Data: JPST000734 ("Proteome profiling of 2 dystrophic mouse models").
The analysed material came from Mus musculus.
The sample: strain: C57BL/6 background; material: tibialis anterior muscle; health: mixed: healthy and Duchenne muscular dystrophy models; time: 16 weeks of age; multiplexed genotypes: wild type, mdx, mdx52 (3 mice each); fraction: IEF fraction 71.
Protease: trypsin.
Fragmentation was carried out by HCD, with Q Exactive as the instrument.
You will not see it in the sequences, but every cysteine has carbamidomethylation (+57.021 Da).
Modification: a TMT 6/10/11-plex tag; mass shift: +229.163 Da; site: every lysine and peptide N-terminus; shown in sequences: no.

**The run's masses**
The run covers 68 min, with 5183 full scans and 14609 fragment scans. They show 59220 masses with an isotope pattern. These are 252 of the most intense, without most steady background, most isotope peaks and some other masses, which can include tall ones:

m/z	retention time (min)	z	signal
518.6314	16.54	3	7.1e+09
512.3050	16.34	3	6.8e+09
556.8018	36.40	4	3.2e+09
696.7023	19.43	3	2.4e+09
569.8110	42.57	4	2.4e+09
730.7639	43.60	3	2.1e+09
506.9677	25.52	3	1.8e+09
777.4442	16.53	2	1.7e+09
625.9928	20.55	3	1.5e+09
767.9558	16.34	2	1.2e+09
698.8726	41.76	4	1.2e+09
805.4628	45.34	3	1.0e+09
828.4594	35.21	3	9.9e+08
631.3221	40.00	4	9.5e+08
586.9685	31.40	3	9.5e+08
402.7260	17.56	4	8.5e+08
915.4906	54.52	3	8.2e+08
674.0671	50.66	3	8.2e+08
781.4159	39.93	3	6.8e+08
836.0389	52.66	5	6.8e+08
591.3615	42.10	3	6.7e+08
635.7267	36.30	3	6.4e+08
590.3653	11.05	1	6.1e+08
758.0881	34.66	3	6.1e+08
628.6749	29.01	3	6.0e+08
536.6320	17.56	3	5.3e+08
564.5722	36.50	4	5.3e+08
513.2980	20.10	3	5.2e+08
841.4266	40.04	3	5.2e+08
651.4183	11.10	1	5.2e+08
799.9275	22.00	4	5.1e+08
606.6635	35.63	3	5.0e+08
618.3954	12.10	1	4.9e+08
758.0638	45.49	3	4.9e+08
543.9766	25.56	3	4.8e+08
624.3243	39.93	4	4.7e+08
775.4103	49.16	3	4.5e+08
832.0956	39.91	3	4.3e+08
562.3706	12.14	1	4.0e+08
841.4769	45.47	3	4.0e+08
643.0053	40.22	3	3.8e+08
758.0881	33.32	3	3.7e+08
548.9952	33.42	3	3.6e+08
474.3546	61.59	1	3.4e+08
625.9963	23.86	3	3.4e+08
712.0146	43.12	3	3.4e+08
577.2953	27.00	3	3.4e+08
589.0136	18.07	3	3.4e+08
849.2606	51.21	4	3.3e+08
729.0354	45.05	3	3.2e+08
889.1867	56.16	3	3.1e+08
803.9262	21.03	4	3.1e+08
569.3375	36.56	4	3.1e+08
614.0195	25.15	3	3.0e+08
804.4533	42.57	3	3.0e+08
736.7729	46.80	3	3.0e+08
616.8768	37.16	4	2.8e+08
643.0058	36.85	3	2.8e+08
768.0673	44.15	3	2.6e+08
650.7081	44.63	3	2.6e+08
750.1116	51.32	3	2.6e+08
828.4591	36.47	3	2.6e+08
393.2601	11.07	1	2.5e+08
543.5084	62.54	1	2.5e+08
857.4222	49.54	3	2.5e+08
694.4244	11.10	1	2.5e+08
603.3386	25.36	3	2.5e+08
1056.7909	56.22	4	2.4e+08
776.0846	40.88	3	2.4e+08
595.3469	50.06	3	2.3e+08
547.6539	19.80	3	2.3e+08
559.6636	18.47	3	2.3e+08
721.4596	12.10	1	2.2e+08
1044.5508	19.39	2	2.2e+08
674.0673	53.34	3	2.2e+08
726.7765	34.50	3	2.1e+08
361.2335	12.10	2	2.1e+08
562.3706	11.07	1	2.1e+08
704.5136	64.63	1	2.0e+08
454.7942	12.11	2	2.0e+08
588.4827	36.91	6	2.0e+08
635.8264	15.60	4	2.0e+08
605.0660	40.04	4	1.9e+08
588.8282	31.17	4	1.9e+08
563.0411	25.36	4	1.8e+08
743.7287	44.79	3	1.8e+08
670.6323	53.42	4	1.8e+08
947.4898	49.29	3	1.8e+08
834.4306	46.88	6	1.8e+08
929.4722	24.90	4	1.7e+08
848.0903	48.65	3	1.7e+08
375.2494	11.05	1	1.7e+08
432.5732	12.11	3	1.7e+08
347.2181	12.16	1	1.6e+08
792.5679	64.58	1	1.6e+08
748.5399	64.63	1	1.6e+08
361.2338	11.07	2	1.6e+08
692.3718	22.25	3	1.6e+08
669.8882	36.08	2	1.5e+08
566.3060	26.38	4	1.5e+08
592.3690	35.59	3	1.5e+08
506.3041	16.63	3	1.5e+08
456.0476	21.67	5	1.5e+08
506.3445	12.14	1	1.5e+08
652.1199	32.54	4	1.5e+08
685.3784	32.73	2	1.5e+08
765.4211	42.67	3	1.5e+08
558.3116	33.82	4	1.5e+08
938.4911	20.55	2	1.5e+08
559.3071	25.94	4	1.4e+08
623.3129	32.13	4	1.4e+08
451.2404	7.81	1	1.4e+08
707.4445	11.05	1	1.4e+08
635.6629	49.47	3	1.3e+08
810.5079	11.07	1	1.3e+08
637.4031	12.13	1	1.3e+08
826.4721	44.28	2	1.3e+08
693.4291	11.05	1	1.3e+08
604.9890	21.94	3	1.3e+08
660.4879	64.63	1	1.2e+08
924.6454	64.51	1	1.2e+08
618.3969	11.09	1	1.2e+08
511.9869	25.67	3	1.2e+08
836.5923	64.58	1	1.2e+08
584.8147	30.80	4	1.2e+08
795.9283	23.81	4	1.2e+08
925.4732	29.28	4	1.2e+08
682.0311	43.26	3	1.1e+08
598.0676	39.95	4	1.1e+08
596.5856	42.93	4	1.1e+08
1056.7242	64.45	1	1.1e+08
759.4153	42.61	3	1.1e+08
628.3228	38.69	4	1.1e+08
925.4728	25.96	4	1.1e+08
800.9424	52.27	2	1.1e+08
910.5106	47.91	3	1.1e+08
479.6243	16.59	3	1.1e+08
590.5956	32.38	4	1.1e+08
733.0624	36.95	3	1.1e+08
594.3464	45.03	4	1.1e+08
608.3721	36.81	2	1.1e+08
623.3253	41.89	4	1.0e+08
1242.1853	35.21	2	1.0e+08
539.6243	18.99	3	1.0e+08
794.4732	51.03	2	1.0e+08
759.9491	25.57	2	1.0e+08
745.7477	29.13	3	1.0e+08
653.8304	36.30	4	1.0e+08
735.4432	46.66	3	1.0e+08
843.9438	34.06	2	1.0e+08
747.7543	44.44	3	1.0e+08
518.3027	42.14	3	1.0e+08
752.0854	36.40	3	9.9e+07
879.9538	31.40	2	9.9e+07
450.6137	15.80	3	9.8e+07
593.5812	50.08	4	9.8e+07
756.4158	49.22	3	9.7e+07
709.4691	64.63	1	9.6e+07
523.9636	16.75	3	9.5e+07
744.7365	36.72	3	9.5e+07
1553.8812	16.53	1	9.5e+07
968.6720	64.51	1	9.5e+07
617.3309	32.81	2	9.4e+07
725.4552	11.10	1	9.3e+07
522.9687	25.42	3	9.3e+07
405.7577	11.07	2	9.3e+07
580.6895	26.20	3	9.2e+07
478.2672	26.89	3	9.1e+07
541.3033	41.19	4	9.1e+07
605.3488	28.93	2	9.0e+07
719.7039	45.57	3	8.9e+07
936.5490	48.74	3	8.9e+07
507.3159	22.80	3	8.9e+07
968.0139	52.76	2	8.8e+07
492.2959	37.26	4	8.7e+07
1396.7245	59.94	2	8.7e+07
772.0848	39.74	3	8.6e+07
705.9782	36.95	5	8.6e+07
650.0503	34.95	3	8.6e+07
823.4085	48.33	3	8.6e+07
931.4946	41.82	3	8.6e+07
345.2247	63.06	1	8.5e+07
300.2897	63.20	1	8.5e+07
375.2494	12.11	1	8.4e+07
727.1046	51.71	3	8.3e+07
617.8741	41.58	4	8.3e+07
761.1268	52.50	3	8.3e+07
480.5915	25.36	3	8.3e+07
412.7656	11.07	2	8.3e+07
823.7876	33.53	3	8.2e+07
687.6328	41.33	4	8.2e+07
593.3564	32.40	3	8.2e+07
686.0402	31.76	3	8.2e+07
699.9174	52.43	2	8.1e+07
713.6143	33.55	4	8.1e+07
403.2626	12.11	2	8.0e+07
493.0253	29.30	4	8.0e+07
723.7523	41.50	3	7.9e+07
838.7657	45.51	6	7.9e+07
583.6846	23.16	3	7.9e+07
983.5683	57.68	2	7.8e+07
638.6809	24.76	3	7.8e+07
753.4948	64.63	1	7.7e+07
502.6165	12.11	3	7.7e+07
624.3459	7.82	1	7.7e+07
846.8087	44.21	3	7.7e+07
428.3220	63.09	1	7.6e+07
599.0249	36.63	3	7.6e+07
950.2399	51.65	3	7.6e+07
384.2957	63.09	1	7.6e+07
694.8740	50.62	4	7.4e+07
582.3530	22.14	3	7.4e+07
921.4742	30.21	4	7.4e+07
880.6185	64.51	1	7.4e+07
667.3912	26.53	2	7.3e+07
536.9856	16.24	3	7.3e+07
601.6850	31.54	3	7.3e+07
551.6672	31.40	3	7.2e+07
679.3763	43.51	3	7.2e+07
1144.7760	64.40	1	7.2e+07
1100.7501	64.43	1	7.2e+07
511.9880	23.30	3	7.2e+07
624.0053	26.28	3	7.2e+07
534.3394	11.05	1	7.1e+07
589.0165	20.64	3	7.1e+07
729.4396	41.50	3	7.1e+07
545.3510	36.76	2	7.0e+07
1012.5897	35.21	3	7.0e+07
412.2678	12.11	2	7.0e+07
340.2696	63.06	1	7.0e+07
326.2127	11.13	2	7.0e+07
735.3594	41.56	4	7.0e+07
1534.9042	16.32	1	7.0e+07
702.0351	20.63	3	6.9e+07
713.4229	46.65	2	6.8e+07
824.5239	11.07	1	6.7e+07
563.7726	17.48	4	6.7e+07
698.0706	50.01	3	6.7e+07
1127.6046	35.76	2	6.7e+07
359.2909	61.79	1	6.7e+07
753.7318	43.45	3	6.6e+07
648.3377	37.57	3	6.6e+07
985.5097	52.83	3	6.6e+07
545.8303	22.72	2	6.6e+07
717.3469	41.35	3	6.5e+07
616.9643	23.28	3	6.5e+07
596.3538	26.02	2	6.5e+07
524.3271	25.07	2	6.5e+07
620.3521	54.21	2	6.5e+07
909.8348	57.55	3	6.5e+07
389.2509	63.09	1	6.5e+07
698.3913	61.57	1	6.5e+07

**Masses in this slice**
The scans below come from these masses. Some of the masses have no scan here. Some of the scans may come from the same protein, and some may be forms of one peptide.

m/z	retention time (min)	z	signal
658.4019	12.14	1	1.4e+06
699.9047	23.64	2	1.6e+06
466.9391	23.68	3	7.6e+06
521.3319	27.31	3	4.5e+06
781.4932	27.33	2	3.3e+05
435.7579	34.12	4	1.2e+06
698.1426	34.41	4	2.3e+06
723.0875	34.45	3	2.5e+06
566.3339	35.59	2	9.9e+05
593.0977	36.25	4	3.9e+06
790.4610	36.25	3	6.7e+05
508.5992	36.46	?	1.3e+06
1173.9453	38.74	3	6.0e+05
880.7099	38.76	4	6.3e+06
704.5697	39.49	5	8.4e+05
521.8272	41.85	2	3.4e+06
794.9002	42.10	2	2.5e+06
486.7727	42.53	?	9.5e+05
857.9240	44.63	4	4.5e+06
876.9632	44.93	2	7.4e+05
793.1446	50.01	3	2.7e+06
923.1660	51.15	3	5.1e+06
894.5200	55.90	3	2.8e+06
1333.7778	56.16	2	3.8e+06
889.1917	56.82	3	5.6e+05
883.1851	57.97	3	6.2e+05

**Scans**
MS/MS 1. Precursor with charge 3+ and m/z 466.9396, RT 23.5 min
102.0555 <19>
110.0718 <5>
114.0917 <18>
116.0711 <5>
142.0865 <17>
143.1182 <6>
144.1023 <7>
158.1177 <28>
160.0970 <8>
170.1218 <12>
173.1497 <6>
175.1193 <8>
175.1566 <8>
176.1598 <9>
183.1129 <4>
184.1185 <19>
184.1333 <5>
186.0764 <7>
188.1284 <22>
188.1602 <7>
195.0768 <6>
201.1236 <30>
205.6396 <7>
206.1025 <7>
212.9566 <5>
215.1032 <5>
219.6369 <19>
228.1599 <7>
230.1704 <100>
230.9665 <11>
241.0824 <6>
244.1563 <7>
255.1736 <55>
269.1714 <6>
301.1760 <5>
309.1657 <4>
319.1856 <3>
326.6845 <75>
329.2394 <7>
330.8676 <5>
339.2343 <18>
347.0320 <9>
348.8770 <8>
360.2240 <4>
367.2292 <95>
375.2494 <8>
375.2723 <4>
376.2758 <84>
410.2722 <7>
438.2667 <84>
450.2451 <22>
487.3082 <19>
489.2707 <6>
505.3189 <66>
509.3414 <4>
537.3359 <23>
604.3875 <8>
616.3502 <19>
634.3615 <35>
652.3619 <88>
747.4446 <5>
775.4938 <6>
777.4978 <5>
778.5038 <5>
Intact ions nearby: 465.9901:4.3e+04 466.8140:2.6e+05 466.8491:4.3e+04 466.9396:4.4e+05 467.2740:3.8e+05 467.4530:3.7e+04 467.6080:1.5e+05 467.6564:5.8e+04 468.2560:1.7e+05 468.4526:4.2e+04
Call: HAVDIEEK - confident, 99%
Labelled peaks: {"imm(E)": 102.0555, "imm(H)": 110.0718, "b1 2+": 184.1185, "VD internal": 215.1032, "b2 2+": 219.6369, "tag ion": 230.1704, "y2-H2O 2+": 244.1563, "b3 2+": 269.1714, "b4 2+": 326.6845, "a1": 339.2343, "b1": 367.2292, "y1": 376.2758, "a2": 410.2722, "b2": 438.2667, "y2-H2O": 487.3082, "y2": 505.3189, "a3": 509.3414, "b3": 537.3359, "y3-H2O": 616.3502, "y3": 634.3615, "b4": 652.3619, "y4": 747.4446}

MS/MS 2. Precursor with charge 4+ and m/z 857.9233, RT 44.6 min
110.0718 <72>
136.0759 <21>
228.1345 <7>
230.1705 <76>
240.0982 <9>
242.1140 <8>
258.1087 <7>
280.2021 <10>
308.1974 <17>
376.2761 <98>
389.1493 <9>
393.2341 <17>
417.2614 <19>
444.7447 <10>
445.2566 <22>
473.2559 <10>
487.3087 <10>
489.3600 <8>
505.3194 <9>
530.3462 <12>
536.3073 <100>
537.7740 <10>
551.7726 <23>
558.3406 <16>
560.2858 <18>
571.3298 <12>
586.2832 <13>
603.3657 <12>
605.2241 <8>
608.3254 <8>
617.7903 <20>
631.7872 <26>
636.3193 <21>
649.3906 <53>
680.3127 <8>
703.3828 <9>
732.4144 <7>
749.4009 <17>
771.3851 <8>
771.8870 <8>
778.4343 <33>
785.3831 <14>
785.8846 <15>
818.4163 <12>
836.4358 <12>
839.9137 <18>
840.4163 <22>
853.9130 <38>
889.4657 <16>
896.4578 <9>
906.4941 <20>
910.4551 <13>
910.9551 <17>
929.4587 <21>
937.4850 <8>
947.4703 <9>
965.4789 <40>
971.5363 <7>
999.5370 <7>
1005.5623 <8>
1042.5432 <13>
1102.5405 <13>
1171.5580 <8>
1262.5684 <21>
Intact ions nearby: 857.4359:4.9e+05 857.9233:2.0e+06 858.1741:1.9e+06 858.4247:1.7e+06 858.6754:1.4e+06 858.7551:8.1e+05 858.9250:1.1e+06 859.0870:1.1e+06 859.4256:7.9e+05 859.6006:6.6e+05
Call: ENYLSEHCPPLHIPGSM(ox)SEVQELCK - confident, 98%
Labelled peaks: {"imm(H)": 110.0718, "imm(Y)": 136.0759, "VQ internal": 228.1345, "tag ion": 230.1705, "QE-H2O internal": 240.0982, "PGS internal": 242.1140, "QE internal": 258.1087, "PPL internal": 308.1974, "y1": 376.2761, "PGSM(ox) internal": 389.1493, "y5-H2O 2+": 444.7447, "a2": 445.2566, "b2": 473.2559, "y2": 536.3073, "b7 2+": 551.7726, "PPLHI internal": 558.3406, "PGSM(ox)SE internal": 605.2241, "a3": 608.3254, "b8 2+": 631.7872, "b3": 636.3193, "y3": 649.3906, "b9 2+": 680.3127, "b4": 749.4009, "y4": 778.4343, "b11 2+": 785.3831, "b11 2+ M+1": 785.8846, "b5": 836.4358, "b12 2+": 853.9130, "y5-NH3": 889.4657, "y5": 906.4941, "b13 2+": 910.4551, "b13 2+ M+1": 910.9551, "a6": 937.4850, "b6-H2O": 947.4703, "b6": 965.4789, "y6": 1005.5623, "b7": 1102.5405, "b8": 1262.5684}

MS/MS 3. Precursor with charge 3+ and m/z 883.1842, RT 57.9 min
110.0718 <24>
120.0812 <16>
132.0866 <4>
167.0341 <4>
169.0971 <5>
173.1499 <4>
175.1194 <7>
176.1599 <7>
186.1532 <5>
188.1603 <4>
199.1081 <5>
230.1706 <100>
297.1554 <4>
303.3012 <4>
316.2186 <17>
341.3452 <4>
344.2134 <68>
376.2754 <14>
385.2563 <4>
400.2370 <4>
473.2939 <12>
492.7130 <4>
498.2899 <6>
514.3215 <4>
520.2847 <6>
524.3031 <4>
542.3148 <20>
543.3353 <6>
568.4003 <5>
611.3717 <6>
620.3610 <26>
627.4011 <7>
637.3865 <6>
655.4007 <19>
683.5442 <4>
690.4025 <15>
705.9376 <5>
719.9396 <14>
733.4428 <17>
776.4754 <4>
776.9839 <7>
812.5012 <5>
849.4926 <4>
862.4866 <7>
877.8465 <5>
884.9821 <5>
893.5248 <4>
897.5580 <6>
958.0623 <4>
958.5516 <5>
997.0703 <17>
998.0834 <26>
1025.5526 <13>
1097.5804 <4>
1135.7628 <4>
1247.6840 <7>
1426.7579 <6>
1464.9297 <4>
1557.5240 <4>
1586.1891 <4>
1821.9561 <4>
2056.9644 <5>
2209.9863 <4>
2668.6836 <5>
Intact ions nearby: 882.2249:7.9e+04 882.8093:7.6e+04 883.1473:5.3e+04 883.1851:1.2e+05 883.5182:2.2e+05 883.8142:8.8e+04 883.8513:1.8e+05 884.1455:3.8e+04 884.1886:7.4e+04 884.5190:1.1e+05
Call: NPTIPLKSELAYEIFD(-h2o)K - fairly confident, 90%
Labelled peaks: {"imm(F)": 120.0812, "PT internal": 199.1081, "tag ion": 230.1706, "a1": 316.2186, "b1": 344.2134, "y1": 376.2754, "y2": 473.2939, "a3": 514.3215, "b3-H2O": 524.3031, "b3": 542.3148, "PLK internal": 568.4003, "y3": 620.3610, "a4": 627.4011, "b4-H2O": 637.3865, "b4": 655.4007, "b9 2+": 719.9396, "y4": 733.4428, "b10 2+": 776.4754, "b10 2+ M+1": 776.9839, "y5": 862.4866, "b12 2+": 893.5248, "PLKSEL internal": 897.5580, "b13 2+": 958.0623, "y13 2+": 997.0703, "y6": 1025.5526}

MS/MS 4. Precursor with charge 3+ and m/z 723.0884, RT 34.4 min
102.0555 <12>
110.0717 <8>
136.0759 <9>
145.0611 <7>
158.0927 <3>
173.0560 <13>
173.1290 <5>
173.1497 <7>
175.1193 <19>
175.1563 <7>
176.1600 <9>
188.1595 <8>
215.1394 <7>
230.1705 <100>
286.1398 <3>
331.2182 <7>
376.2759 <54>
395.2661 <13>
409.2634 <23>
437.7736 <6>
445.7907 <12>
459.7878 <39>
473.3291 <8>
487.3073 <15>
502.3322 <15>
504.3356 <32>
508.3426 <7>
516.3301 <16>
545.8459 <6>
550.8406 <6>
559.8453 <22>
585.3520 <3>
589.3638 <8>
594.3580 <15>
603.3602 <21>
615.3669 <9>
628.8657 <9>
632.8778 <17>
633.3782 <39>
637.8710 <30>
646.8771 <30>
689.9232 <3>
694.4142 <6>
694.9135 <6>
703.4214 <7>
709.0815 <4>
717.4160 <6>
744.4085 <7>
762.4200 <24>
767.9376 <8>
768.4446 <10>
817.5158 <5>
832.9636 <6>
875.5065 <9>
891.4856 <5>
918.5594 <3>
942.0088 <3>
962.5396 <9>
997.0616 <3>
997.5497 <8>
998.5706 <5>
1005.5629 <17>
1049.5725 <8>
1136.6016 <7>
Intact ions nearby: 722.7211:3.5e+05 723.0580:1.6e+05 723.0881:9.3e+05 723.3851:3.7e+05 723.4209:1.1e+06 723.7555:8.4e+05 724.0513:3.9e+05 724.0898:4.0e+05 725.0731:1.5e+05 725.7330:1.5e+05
Call: TKETLSSSLEEQK - confident, 99%
Labelled peaks: {"imm(E)": 102.0555, "TL internal": 215.1394, "tag ion": 230.1705, "b1": 331.2182, "y1": 376.2759, "b3 2+": 409.2634, "b4 2+": 459.7878, "y2-NH3": 487.3073, "y2": 504.3356, "b5 2+": 516.3301, "b6-H2O 2+": 550.8406, "b6 2+": 559.8453, "b7-H2O 2+": 594.3580, "b7 2+": 603.3602, "y3-H2O": 615.3669, "y3": 633.3782, "b8-H2O 2+": 637.8710, "b8 2+": 646.8771, "b9-H2O 2+": 694.4142, "b9-NH3 2+": 694.9135, "b9 2+": 703.4214, "precursor-NH3 3+": 717.4160, "y4-H2O": 744.4085, "y4": 762.4200, "b10 2+": 767.9376, "b10 2+ M+1": 768.4446, "b3": 817.5158, "y5": 875.5065, "b4": 918.5594, "y6": 962.5396, "y7": 1049.5725, "y8": 1136.6016}

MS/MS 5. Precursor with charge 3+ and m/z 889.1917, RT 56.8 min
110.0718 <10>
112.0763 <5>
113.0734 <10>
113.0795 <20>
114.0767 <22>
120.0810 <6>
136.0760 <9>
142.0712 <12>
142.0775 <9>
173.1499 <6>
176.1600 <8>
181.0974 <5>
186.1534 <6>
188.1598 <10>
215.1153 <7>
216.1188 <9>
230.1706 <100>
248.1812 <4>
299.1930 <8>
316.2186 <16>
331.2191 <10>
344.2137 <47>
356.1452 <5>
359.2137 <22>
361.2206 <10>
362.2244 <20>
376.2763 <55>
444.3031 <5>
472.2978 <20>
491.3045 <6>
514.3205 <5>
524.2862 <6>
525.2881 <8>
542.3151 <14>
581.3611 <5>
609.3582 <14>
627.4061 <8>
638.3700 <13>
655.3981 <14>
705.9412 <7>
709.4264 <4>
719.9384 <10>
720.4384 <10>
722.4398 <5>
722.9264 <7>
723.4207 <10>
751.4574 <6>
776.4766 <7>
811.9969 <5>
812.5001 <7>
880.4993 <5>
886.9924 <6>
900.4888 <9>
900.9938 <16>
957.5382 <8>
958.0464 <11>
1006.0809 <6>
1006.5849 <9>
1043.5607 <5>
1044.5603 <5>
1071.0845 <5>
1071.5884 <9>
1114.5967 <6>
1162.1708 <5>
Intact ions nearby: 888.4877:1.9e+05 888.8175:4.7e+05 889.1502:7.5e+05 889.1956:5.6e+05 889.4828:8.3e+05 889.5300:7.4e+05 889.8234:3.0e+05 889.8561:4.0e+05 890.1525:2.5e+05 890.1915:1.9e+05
Compared with scan 3, this peptide measures about 18.02 Da heavier. The peaks in common include that scan's b1, b3, b4, b9 2+, b10 2+, b13 2+ and y1. Shifted by that mass: that scan's y2 to 491.3045, y3 to 638.3700, y4 to 751.4574, y5 to 880.4993, y6 to 1043.5607.
Call: NPTIPLKSELAYEIFDK - confident, 99%
Labelled peaks: {"imm(F)": 120.0810, "imm(Y)": 136.0760, "tag ion": 230.1706, "a1": 316.2186, "b1": 344.2137, "y1": 376.2763, "y2": 491.3045, "a3": 514.3205, "b3-NH3": 525.2881, "b3": 542.3151, "a4": 627.4061, "y3": 638.3700, "b4": 655.3981, "b9 2+": 719.9384, "b9 2+ M+1": 720.4384, "y4": 751.4574, "b10 2+": 776.4766, "b11 2+": 811.9969, "b11 2+ M+1": 812.5001, "y5": 880.4993, "b13 2+": 958.0464, "y13 2+": 1006.0809, "y13 2+ M+1": 1006.5849, "y6": 1043.5607, "y6 M+1": 1044.5603, "y7": 1114.5967}

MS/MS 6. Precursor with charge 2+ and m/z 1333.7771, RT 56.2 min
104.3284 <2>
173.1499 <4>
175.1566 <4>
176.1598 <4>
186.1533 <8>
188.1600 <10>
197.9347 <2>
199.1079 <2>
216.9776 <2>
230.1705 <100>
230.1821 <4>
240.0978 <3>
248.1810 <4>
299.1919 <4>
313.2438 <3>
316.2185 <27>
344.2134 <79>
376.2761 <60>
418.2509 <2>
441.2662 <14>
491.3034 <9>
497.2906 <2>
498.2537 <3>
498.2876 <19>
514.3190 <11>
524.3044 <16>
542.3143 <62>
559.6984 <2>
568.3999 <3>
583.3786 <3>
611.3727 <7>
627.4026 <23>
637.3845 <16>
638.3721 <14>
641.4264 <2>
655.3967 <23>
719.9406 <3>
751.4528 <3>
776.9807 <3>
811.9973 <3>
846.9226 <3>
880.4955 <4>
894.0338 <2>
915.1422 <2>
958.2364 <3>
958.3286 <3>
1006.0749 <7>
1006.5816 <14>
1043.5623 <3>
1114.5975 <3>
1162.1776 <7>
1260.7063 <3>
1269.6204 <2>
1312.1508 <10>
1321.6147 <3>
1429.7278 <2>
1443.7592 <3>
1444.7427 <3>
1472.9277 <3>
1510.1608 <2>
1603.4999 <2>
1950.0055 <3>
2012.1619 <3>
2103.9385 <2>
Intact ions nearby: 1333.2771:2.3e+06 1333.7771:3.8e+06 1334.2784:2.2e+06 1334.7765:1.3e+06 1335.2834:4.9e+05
Call: NPTIPLKSELAYEIFDK isolated at M+1 - confident, 99%
Labelled peaks: {"PT internal": 199.1079, "tag ion": 230.1705, "a1": 316.2185, "b1": 344.2134, "y1": 376.2761, "b2": 441.2662, "y2": 491.3034, "a3": 514.3190, "b3-H2O": 524.3044, "b3": 542.3143, "PLK internal": 568.3999, "a4": 627.4026, "b4-H2O": 637.3845, "y3": 638.3721, "b4": 655.3967, "b9 2+": 719.9406, "y4": 751.4528, "b11 2+": 811.9973, "y5": 880.4955, "y13 2+": 1006.0749, "y13 2+ M+1": 1006.5816, "y6": 1043.5623, "y7": 1114.5975, "y10": 1443.7592}

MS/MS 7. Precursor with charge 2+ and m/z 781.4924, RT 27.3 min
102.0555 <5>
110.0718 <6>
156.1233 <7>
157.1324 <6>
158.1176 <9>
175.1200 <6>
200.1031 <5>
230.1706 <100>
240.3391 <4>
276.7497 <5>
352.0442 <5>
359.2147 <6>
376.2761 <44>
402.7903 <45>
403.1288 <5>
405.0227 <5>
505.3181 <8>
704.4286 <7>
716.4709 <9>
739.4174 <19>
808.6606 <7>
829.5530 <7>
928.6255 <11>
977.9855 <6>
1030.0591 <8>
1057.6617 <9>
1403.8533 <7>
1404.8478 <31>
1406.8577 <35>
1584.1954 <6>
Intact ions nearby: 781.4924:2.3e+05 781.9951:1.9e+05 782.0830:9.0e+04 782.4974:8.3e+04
Call: EKLVEEK - confident, 99%
Labelled peaks: {"imm(E)": 102.0555, "tag ion": 230.1706, "b1": 359.2147, "y1": 376.2761, "y2": 505.3181, "b2": 716.4709, "b3": 829.5530, "b4": 928.6255, "b5": 1057.6617}

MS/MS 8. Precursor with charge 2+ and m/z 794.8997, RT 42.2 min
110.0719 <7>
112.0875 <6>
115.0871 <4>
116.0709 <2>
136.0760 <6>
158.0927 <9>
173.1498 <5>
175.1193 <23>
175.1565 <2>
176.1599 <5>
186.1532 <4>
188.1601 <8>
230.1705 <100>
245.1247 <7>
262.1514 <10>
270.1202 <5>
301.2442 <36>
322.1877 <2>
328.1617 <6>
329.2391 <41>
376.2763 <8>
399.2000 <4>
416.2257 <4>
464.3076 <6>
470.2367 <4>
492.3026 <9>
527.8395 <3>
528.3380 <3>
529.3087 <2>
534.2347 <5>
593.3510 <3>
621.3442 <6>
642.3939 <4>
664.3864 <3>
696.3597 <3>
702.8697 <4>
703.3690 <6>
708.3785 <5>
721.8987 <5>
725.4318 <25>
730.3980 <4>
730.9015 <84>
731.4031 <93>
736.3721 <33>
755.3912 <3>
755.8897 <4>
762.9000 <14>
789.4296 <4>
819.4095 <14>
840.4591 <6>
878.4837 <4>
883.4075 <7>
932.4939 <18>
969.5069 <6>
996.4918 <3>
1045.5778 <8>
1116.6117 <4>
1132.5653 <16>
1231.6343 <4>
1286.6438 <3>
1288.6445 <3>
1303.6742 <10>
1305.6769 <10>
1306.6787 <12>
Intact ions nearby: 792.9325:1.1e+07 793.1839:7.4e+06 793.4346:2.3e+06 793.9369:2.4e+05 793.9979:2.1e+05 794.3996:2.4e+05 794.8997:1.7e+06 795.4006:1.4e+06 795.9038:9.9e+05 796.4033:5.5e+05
Call: VYEDM(ox)ILAM(ox)SR - confident, 99%
Labelled peaks: {"imm(R-NH3)": 112.0875, "imm(Y)": 136.0760, "y1-NH3": 158.0927, "y1": 175.1193, "tag ion": 230.1705, "y2-NH3": 245.1247, "y2": 262.1514, "a1": 301.2442, "b1": 329.2391, "y4-CH4SO": 416.2257, "a2": 464.3076, "b2": 492.3026, "y5-CH4SO": 529.3087, "a3": 593.3510, "b3": 621.3442, "y6-CH4SO": 642.3939, "a4": 708.3785, "b4": 736.3721, "precursor-CH4SO 2+": 762.9000, "y7-CH4SO": 789.4296, "b5-CH4SO": 819.4095, "b5": 883.4075, "b6-CH4SO": 932.4939, "b6": 996.4918, "b7-CH4SO": 1045.5778, "b8-CH4SO": 1116.6117}

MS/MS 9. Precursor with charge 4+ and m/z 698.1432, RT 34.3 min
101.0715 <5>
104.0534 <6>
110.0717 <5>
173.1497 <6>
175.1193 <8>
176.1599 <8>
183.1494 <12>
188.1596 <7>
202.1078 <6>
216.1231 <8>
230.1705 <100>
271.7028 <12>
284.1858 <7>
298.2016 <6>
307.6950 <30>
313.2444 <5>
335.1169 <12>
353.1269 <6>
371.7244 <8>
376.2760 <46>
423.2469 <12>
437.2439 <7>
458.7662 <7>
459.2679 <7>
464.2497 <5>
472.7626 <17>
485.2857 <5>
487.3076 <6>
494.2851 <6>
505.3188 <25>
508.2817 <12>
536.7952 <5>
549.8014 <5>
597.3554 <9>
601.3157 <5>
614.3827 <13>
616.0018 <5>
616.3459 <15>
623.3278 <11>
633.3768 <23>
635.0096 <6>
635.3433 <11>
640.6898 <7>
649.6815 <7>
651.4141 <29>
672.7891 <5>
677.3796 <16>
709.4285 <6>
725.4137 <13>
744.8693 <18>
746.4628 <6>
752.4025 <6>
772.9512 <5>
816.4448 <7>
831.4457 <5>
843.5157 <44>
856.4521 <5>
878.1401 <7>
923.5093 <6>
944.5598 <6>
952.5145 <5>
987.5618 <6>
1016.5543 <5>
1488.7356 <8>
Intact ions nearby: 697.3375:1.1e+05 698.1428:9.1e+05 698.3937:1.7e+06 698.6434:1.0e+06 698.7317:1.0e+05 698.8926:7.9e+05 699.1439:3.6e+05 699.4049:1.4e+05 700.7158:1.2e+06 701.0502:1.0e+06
Call: IRDQMAATEQDKTPLQQ(deam)K - confident, 99%
Labelled peaks: {"imm(Q)": 101.0715, "imm(M)": 104.0534, "tag ion": 230.1705, "b3 2+": 307.6950, "b4 2+": 371.7244, "y1": 376.2760, "b5 2+": 437.2439, "b6-NH3 2+": 464.2497, "b6 2+": 472.7626, "y2-H2O": 487.3076, "y2": 505.3188, "b7 2+": 508.2817, "b8-H2O 2+": 549.8014, "b3-NH3": 597.3554, "b3": 614.3827, "b12 3+": 616.0018, "y3-NH3": 616.3459, "b9 2+": 623.3278, "y3": 633.3768, "b13 3+": 649.6815, "y7 2+": 651.4141, "b4-NH3": 725.4137, "b11 2+": 744.8693, "y4": 746.4628, "y9 2+": 772.9512, "y17 3+": 816.4448, "y5": 843.5157, "b5-NH3": 856.4521, "y6": 944.5598, "b11": 1488.7356}

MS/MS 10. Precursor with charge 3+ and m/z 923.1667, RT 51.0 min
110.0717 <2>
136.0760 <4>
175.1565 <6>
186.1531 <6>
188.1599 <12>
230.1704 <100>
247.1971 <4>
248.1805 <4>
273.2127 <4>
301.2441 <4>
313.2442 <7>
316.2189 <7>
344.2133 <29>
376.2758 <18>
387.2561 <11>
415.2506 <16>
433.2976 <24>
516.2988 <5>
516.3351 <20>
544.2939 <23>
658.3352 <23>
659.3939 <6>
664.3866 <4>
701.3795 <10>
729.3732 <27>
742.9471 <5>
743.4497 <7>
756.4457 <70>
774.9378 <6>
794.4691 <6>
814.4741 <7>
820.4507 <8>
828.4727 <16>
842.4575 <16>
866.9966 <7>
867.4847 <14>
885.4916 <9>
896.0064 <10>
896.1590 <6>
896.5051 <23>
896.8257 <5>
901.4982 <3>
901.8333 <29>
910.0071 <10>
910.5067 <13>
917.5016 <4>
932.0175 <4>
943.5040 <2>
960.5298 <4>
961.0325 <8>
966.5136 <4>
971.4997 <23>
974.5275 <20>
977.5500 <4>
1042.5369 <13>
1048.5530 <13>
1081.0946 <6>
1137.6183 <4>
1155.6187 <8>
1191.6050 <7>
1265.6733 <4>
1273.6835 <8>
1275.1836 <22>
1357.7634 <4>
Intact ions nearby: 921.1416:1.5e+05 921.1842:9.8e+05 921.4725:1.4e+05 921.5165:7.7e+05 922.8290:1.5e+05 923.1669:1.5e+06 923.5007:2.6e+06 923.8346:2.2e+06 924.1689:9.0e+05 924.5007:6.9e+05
Call: NAENAIEALKE(me)YEPE(me)M(ox)GK - leaning, 80%; alternatively NAENAIEALKE(me)YEP(ox)E(me)MGK - doubtful, 10%; alternatively anything else - doubtful, 10%
The peaks do not settle the modification site.
Labelled peaks, taking the likeliest candidate: {"imm(Y)": 136.0760, "tag ion": 230.1704, "a1": 316.2189, "b1": 344.2133, "y1": 376.2758, "a2": 387.2561, "b2": 415.2506, "y2": 433.2976, "a3": 516.2988, "y3-CH4SO": 516.3351, "b3": 544.2939, "b4": 658.3352, "y4-CH4SO": 659.3939, "KE(me)Y internal": 664.3866, "a5": 701.3795, "b5": 729.3732, "y5-CH4SO": 756.4457, "y5": 820.4507, "b11 2+": 828.4727, "b6": 842.4575, "y6-CH4SO": 885.4916, "b12-NH3 2+": 901.4982, "precursor-CH4SO 3+": 901.8333, "b12 2+": 910.0071, "b12 2+ M+1": 910.5067, "a7": 943.5040, "b7": 971.4997, "b13 2+": 974.5275, "b8": 1042.5369, "y7-CH4SO": 1048.5530, "b9-H2O": 1137.6183, "b9": 1155.6187, "y8-CH4SO": 1191.6050}

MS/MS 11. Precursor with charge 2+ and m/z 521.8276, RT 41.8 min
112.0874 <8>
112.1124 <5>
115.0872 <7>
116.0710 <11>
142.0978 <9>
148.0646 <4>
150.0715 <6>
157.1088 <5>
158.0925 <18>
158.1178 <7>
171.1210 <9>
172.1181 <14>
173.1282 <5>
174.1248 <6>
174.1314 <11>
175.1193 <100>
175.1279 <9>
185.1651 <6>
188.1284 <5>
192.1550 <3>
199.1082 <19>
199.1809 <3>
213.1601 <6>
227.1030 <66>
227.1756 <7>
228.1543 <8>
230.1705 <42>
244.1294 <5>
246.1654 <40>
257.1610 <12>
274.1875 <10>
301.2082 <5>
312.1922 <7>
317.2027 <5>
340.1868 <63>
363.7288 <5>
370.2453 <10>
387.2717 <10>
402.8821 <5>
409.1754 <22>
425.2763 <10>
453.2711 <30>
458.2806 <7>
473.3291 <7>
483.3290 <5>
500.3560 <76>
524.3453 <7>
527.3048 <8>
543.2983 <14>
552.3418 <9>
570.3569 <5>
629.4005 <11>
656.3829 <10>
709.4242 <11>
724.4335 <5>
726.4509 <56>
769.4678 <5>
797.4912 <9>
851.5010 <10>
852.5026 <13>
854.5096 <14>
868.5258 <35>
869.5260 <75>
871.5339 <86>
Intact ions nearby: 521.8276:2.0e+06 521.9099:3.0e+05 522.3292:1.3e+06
Call: no peptide assigned

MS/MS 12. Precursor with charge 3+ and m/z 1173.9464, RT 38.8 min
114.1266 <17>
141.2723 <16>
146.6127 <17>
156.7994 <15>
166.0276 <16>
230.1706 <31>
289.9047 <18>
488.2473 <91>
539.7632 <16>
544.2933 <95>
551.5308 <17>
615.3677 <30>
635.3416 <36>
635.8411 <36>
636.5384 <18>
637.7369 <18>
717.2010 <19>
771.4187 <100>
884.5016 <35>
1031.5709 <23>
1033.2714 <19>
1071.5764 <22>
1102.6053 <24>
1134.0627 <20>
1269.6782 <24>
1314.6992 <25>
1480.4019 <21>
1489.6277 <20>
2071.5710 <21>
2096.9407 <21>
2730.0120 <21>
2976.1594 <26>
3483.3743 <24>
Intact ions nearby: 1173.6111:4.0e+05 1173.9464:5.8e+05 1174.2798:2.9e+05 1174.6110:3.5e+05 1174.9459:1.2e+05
Call: GGAEVQIFAPDVPQM(ox)HVIDHTKGEPSER isolated at M+1 - leaning, 70%; alternatively GGAEVQIFAPDVP(ox)QMHVIDHTKGEPSER isolated at M+1 - doubtful, 10%; alternatively GGAEVQIFAPDVPQMH(ox)VIDHTKGEPSER isolated at M+1 - doubtful, 5%
The peaks do not settle the modification site.
Labelled peaks, taking the likeliest candidate: {"tag ion": 230.1706, "y4": 488.2473, "b4": 544.2933, "y9 2+": 635.3416, "y9 2+ M+1": 635.8411, "b6": 771.4187, "b7": 884.5016, "b8": 1031.5709, "b9": 1102.6053, "y9": 1269.6782, "b11": 1314.6992}

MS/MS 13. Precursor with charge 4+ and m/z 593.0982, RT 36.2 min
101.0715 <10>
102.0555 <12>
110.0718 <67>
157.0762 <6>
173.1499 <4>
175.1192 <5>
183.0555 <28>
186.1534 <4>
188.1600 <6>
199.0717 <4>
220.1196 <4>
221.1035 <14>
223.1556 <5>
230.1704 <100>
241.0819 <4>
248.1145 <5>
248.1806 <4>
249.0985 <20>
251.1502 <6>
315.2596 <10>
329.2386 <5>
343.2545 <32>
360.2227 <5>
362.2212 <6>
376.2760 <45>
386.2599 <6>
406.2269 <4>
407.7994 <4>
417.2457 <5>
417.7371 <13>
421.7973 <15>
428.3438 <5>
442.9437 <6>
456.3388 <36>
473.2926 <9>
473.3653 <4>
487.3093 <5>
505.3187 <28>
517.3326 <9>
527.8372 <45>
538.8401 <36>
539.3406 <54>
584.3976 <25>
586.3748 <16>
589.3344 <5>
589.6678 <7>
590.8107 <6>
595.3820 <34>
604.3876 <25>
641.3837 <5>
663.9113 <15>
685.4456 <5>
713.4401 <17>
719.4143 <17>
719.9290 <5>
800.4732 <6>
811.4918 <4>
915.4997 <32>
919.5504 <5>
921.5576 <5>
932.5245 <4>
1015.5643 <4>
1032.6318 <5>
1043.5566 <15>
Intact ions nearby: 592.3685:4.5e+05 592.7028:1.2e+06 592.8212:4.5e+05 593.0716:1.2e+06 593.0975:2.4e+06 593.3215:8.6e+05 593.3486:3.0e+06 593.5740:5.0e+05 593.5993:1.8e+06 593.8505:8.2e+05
Call: LIQESDQHLKDVEK - confident, 99%
Labelled peaks: {"imm(Q)": 101.0715, "imm(E)": 102.0555, "imm(H)": 110.0718, "HL-CO internal": 223.1556, "tag ion": 230.1704, "HL internal": 251.1502, "a1": 315.2596, "b1": 343.2545, "y1": 376.2760, "a2": 428.3438, "y7 3+": 442.9437, "b2": 456.3388, "KD internal": 473.2926, "y2-H2O": 487.3093, "y2": 505.3187, "y5 2+": 538.8401, "b3": 584.3976, "y3-H2O": 586.3748, "b11 3+": 589.3344, "b11 3+ M+1": 589.6678, "b8 2+": 590.8107, "y6 2+": 595.3820, "y3": 604.3876, "y7 2+": 663.9113, "a4": 685.4456, "b4": 713.4401, "y4": 719.4143, "b5": 800.4732, "b6": 915.4997, "a7": 1015.5643, "b7": 1043.5566}

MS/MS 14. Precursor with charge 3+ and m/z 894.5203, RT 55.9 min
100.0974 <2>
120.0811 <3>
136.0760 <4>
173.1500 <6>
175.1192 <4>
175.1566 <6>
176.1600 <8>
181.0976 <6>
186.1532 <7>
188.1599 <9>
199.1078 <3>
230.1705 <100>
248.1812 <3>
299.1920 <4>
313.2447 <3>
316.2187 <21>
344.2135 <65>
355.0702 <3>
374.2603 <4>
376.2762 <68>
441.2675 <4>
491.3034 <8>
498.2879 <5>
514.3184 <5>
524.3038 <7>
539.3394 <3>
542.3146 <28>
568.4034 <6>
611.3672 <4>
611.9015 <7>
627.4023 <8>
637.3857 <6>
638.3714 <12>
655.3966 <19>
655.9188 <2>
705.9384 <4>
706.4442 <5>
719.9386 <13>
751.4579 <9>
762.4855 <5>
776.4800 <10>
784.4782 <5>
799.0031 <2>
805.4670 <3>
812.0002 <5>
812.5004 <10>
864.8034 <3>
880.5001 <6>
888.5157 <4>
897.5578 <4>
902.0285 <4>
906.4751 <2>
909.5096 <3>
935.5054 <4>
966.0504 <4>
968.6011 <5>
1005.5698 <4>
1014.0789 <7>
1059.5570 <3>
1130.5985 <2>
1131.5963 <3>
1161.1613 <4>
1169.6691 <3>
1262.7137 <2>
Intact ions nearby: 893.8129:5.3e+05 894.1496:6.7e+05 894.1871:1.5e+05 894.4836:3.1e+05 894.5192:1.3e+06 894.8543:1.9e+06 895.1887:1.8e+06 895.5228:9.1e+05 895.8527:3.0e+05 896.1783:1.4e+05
Call: no reliable match

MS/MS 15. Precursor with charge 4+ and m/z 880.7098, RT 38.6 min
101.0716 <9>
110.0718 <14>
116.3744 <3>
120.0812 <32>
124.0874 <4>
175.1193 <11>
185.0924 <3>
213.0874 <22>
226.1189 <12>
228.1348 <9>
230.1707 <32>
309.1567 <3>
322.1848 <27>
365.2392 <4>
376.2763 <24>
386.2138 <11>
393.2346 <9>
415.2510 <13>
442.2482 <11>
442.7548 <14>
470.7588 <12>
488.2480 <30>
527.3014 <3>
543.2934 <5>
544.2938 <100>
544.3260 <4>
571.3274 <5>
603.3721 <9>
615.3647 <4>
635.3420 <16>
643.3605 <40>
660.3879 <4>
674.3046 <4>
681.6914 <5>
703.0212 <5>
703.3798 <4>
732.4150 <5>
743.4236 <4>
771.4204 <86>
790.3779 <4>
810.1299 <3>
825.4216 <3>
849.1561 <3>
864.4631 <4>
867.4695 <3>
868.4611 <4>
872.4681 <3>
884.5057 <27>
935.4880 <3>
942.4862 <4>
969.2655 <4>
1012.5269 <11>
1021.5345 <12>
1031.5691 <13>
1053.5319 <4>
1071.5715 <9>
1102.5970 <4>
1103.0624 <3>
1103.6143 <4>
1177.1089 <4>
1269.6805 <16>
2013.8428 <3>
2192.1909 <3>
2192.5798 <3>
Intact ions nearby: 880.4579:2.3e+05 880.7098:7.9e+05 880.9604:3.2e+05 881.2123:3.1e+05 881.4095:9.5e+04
Call: GGAEVQIFAPDVPQM(ox)HVIDHTKGEPSER isolated at M+1 - fairly confident, 85%; alternatively GGAEVQIFAPDVP(ox)QMHVIDHTKGEPSER isolated at M+1 - doubtful, 10%
The peaks do not settle the modification site.
Labelled peaks, taking the likeliest candidate: {"imm(Q)": 101.0716, "imm(H)": 110.0718, "imm(F)": 120.0812, "y1": 175.1193, "PS internal": 185.0924, "PD internal": 213.0874, "PQ internal": 226.1189, "VQ internal": 228.1348, "tag ion": 230.1707, "b3": 415.2510, "y4": 488.2480, "b4": 544.2938, "KGE internal": 544.3260, "a5": 615.3647, "y9 2+": 635.3420, "b5": 643.3605, "y6": 674.3046, "a6": 743.4236, "b6": 771.4204, "precursor-CH4SO 4+": 864.4631, "y13 2+": 867.4695, "b7": 884.5057, "y16-CH4SO 2+": 1021.5345, "b8": 1031.5691, "y16 2+": 1053.5319, "b9": 1102.5970, "y17 2+": 1103.0624, "y9": 1269.6805}

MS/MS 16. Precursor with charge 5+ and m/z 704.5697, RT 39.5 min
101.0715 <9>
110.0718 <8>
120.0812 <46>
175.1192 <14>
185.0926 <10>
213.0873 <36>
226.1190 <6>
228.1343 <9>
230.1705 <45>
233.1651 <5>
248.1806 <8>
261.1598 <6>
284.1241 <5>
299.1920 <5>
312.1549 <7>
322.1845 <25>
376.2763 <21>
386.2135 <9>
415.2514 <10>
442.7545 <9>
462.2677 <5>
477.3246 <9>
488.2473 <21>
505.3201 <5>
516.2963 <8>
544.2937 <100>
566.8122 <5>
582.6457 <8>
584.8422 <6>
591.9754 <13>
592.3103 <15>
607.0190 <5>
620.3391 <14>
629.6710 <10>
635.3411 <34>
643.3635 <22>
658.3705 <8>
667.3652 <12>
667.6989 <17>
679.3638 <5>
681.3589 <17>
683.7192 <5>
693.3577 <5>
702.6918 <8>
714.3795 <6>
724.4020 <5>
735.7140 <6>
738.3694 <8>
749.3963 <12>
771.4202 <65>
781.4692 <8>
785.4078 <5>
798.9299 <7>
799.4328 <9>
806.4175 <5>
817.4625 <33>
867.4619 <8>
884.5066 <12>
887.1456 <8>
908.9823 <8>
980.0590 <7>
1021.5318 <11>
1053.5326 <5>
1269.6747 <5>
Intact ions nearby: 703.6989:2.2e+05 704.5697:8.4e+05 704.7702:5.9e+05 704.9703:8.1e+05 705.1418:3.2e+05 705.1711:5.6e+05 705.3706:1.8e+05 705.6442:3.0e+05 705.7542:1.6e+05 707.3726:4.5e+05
Call: GGAEVQIFAPDVPQM(ox)HVIDHTKGEPSER - confident, 99%
Labelled peaks: {"imm(Q)": 101.0715, "imm(H)": 110.0718, "imm(F)": 120.0812, "y1": 175.1192, "PS internal": 185.0926, "PD internal": 213.0873, "PQ internal": 226.1190, "VQ internal": 228.1343, "tag ion": 230.1705, "IF-CO internal": 233.1651, "IF internal": 261.1598, "APD internal": 284.1241, "PDV internal": 312.1549, "b3": 415.2514, "y4": 488.2473, "a4": 516.2963, "b4": 544.2937, "y8 2+": 566.8122, "y9 2+": 635.3411, "b5": 643.3635, "y16 3+": 702.6918, "y17 3+": 735.7140, "y11 2+": 749.3963, "b6": 771.4202, "y12 2+": 798.9299, "y12 2+ M+1": 799.4328, "y13 2+": 867.4619, "b7": 884.5066, "y16-CH4SO 2+": 1021.5318, "y16 2+": 1053.5326, "y9": 1269.6747}

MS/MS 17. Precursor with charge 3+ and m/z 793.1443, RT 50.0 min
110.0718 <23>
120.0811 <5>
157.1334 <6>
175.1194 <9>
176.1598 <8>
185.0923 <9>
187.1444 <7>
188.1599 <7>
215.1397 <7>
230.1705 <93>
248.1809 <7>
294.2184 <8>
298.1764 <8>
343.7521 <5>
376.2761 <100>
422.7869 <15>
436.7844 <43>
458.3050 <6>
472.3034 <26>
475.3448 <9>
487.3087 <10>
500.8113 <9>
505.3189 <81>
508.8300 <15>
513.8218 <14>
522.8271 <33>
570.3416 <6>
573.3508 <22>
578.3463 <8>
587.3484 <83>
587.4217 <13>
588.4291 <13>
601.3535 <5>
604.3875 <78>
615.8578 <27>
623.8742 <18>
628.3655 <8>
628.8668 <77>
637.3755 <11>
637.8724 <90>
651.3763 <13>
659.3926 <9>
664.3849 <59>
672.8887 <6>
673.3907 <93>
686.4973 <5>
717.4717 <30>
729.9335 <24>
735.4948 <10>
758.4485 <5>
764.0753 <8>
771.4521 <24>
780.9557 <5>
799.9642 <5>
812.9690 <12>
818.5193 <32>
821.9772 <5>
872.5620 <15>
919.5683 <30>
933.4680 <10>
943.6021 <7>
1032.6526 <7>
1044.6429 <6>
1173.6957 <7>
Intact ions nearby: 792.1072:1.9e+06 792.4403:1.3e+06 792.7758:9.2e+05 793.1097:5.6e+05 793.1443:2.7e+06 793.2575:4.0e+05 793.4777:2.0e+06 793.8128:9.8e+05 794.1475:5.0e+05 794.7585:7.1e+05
Call: KVGEATETALTTLVEK - confident, 99%
Labelled peaks: {"LT-CO internal": 187.1444, "LT internal": 215.1397, "tag ion": 230.1705, "b1 2+": 294.2184, "b2 2+": 343.7521, "y1": 376.2761, "b4 2+": 436.7844, "b5 2+": 472.3034, "y2-H2O": 487.3087, "y2": 505.3189, "b6-H2O 2+": 513.8218, "b6 2+": 522.8271, "b7-H2O 2+": 578.3463, "b7 2+": 587.3484, "y3": 604.3875, "b8-H2O 2+": 628.8668, "b8 2+": 637.8724, "b9-H2O 2+": 664.3849, "b9 2+": 673.3907, "b2": 686.4973, "y4": 717.4717, "b10 2+": 729.9335, "b11-H2O 2+": 771.4521, "y5": 818.5193, "b12-H2O 2+": 821.9772, "b4": 872.5620, "y6": 919.5683, "b5": 943.6021, "y7": 1032.6526, "b6": 1044.6429, "b7": 1173.6957}

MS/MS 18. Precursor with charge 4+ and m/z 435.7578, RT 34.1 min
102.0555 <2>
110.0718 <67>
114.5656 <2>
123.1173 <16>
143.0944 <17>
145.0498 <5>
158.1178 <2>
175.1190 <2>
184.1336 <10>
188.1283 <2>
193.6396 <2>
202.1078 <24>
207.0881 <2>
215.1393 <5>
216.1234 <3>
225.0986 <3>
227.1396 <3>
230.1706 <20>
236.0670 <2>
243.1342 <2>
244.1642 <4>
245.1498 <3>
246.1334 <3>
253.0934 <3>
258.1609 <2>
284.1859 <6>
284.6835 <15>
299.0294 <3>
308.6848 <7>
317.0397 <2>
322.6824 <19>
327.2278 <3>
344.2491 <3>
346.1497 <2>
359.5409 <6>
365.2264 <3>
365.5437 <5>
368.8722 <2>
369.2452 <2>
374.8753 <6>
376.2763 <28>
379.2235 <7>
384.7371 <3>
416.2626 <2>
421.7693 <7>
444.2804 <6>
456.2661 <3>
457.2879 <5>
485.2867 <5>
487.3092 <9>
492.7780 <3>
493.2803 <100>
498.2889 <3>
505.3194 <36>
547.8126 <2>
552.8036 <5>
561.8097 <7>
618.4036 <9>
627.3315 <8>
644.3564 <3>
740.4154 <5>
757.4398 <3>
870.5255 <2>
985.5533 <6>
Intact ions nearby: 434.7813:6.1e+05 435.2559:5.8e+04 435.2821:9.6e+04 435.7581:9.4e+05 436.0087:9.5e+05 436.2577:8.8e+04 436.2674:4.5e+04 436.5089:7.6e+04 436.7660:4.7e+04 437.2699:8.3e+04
Call: REELLDHLEK - confident, 99%
Labelled peaks: {"imm(E)": 102.0555, "imm(H)": 110.0718, "b1 2+": 193.6396, "EL-CO internal": 215.1393, "DH-CO internal": 225.0986, "tag ion": 230.1706, "EL internal": 243.1342, "DH internal": 253.0934, "b2 2+": 258.1609, "b3 2+": 322.6824, "b7 3+": 374.8753, "y1": 376.2763, "b4 2+": 379.2235, "y2-H2O": 487.3092, "b6 2+": 493.2803, "b2-NH3": 498.2889, "y2": 505.3194, "b7-H2O 2+": 552.8036, "b7 2+": 561.8097, "y3": 618.4036, "b3-NH3": 627.3315, "b3": 644.3564, "b4-NH3": 740.4154, "b4": 757.4398, "b5": 870.5255, "b6": 985.5533}

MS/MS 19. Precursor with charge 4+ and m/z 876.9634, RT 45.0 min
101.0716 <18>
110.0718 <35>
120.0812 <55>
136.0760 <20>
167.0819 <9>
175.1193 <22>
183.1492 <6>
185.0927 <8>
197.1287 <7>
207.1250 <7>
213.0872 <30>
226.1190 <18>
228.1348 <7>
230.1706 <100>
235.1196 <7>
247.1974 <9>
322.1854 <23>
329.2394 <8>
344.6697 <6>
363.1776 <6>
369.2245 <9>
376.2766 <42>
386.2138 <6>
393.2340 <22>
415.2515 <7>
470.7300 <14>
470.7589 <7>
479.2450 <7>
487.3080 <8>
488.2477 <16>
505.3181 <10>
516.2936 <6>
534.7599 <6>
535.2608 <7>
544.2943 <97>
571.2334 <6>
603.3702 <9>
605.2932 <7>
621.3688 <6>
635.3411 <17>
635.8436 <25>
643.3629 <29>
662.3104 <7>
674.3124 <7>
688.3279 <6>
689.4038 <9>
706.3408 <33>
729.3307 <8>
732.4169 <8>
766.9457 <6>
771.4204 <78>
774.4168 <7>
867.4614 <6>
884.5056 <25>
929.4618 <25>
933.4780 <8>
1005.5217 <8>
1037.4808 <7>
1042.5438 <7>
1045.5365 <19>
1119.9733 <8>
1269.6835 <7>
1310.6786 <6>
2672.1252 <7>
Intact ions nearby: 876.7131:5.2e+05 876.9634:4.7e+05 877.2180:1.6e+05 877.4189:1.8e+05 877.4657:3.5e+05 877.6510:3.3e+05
Call: GGAEVQIFAPDVPQMHVIDHTKGEPSER isolated at M+2 - fairly confident, 90%
Labelled peaks: {"imm(Q)": 101.0716, "imm(H)": 110.0718, "imm(F)": 120.0812, "y1": 175.1193, "tag ion": 230.1706, "b3": 415.2515, "y4": 488.2477, "y7 2+": 516.2936, "b4": 544.2943, "y9 2+": 635.3411, "y9 2+ M+1": 635.8436, "b5": 643.3629, "y6": 674.3124, "b6": 771.4204, "y13 2+": 867.4614, "b7": 884.5056, "y16 2+": 1045.5365, "y9": 1269.6835}

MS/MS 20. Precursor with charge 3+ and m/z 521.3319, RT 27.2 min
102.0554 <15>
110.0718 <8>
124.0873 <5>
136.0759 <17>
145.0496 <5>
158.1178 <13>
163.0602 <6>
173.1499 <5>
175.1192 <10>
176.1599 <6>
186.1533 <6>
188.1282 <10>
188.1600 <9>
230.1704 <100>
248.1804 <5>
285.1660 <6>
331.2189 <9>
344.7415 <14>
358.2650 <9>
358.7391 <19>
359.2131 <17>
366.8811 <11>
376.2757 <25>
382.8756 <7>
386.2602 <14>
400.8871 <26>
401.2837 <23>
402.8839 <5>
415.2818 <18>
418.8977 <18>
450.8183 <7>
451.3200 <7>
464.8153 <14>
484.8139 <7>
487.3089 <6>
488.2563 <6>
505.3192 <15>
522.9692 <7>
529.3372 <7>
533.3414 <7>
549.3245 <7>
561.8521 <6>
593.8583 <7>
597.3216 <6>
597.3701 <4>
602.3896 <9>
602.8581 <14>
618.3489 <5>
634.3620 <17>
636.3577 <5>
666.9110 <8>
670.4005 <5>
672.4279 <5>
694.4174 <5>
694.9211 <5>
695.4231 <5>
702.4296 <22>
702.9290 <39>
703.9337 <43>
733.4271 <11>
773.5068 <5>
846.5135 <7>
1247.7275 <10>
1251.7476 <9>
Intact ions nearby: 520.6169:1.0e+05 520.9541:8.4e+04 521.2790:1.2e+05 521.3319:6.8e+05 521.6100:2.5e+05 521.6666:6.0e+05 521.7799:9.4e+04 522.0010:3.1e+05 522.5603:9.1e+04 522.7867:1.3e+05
Same neutral mass as scan 7, at another charge and at about the same time. Recurring here: scan 7's b1, y1 and y2.
Call: EKLVEEK - confident, 99%
Labelled peaks: {"imm(E)": 102.0554, "tag ion": 230.1704, "a1": 331.2189, "y1-H2O": 358.2650, "b2 2+": 358.7391, "b1": 359.2131, "y1": 376.2757, "b3 2+": 415.2818, "b4 2+": 464.8153, "y2-H2O": 487.3089, "y2": 505.3192, "b5 2+": 529.3372, "b6 2+": 593.8583, "y6 2+": 602.3896, "y3": 634.3620, "y4": 733.4271, "y5": 846.5135}

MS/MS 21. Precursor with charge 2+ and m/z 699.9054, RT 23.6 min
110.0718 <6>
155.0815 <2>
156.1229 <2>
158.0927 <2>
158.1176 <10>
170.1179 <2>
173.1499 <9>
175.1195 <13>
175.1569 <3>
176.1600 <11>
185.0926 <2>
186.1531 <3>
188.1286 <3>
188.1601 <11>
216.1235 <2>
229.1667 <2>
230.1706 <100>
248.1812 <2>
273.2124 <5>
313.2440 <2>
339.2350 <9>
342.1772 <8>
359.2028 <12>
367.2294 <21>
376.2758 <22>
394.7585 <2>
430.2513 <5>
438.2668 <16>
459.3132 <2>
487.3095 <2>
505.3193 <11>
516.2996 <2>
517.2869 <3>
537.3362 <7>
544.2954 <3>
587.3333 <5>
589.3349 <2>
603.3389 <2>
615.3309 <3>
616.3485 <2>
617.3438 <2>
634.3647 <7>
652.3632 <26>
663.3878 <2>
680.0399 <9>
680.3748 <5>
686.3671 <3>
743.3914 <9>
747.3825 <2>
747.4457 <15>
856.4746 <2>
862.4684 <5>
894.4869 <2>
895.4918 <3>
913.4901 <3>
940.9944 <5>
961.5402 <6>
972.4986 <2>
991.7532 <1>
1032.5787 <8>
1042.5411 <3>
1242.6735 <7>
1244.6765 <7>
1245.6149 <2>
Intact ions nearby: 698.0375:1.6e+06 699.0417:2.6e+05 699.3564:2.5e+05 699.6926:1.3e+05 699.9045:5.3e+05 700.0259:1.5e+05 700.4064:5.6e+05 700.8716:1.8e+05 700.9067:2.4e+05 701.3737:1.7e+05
Same neutral mass as scan 1, in a different charge state and at about the same time. Recurring here: scan 1's b1, b2, b3, b4, y1, y2, y3 and y4.
Call: HAVDIEEK - confident, 99%
Labelled peaks: {"imm(H)": 110.0718, "tag ion": 230.1706, "a1": 339.2350, "b1": 367.2294, "y1": 376.2758, "b2": 438.2668, "y2-H2O": 487.3095, "y2": 505.3193, "b3": 537.3362, "y3-H2O": 616.3485, "y3": 634.3647, "b4": 652.3632, "y4": 747.4457, "y5": 862.4684, "b6": 894.4869, "y6": 961.5402, "y7": 1032.5787}
Probable co-eluting peptide: AENAAGIGEPSR, 2+, precursor 700.87. Ions: y1 175.1195, y3 359.2028, b2 430.2513, b3 544.2954, b4 615.3309, b5 686.3671, b6 743.3914, b7 856.4746, b8 913.4901, b9 1042.5411

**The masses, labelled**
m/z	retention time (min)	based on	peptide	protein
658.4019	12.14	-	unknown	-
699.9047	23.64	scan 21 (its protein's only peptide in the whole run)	HAVDIEEK	Septin4 (rests on one peptide)
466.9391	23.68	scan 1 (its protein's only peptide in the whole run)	HAVDIEEK	Septin4 (rests on one peptide)
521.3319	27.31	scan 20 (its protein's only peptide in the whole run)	EKLVEEK	Uaca (rests on one peptide)
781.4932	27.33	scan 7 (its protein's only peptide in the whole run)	EKLVEEK	Uaca (rests on one peptide)
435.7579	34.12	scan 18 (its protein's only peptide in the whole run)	REELLDHLEK	Tmod1 (rests on one peptide)
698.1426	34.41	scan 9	IRDQMAATEQDKTPLQQ(deam)K	Atp2a1
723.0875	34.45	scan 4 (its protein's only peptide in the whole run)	TKETLSSSLEEQK	Trip11 (rests on one peptide)
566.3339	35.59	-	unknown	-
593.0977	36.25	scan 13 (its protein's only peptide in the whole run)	LIQESDQHLKDVEK	Tcerg1 (rests on one peptide)
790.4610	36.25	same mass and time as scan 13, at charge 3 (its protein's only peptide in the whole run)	LIQESDQHLKDVEK	Tcerg1 (rests on one peptide)
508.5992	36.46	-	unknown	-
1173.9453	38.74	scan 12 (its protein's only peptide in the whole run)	GGAEVQIFAPDVPQM(ox)HVIDHTKGEPSER isolated at M+1 (site uncertain)	Gatd3 (rests on one peptide)
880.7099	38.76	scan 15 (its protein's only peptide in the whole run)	GGAEVQIFAPDVPQM(ox)HVIDHTKGEPSER isolated at M+1 (site uncertain)	Gatd3 (rests on one peptide)
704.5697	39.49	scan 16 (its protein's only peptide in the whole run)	GGAEVQIFAPDVPQM(ox)HVIDHTKGEPSER	Gatd3 (rests on one peptide)
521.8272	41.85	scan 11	unknown	-
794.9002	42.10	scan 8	VYEDM(ox)ILAM(ox)SR	Myom2
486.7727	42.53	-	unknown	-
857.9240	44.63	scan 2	ENYLSEHCPPLHIPGSM(ox)SEVQELCK	Tnni2
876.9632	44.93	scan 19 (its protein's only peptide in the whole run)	GGAEVQIFAPDVPQMHVIDHTKGEPSER isolated at M+2	Gatd3 (rests on one peptide)
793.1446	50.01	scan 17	KVGEATETALTTLVEK	Atp2a1
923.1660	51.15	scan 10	NAENAIEALKE(me)YEPE(me)M(ox)GK (site uncertain)	Atp2a1 (or a close relative)
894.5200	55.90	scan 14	unknown	-
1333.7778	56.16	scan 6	NPTIPLKSELAYEIFDK isolated at M+1	Myom2
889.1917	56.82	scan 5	NPTIPLKSELAYEIFDK	Myom2
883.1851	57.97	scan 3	NPTIPLKSELAYEIFD(-h2o)K	Myom2

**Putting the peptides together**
- Scans 3, 5, 6 and 8: 2 peptides of Myomesin 2 (Myom2, Q14BI5). These scans cover residues 1013-1029 and 1219-1229 of its 1463 residues.
- Scans 9, 10 and 17: 3 peptides of Sarcoplasmic/endoplasmic reticulum calcium ATPase 1 (Atp2a1, Q8R429). These scans cover residues 111-128, 235-252 and 436-451 of its 994 residues. 1 of the peptides could also come from a close relative.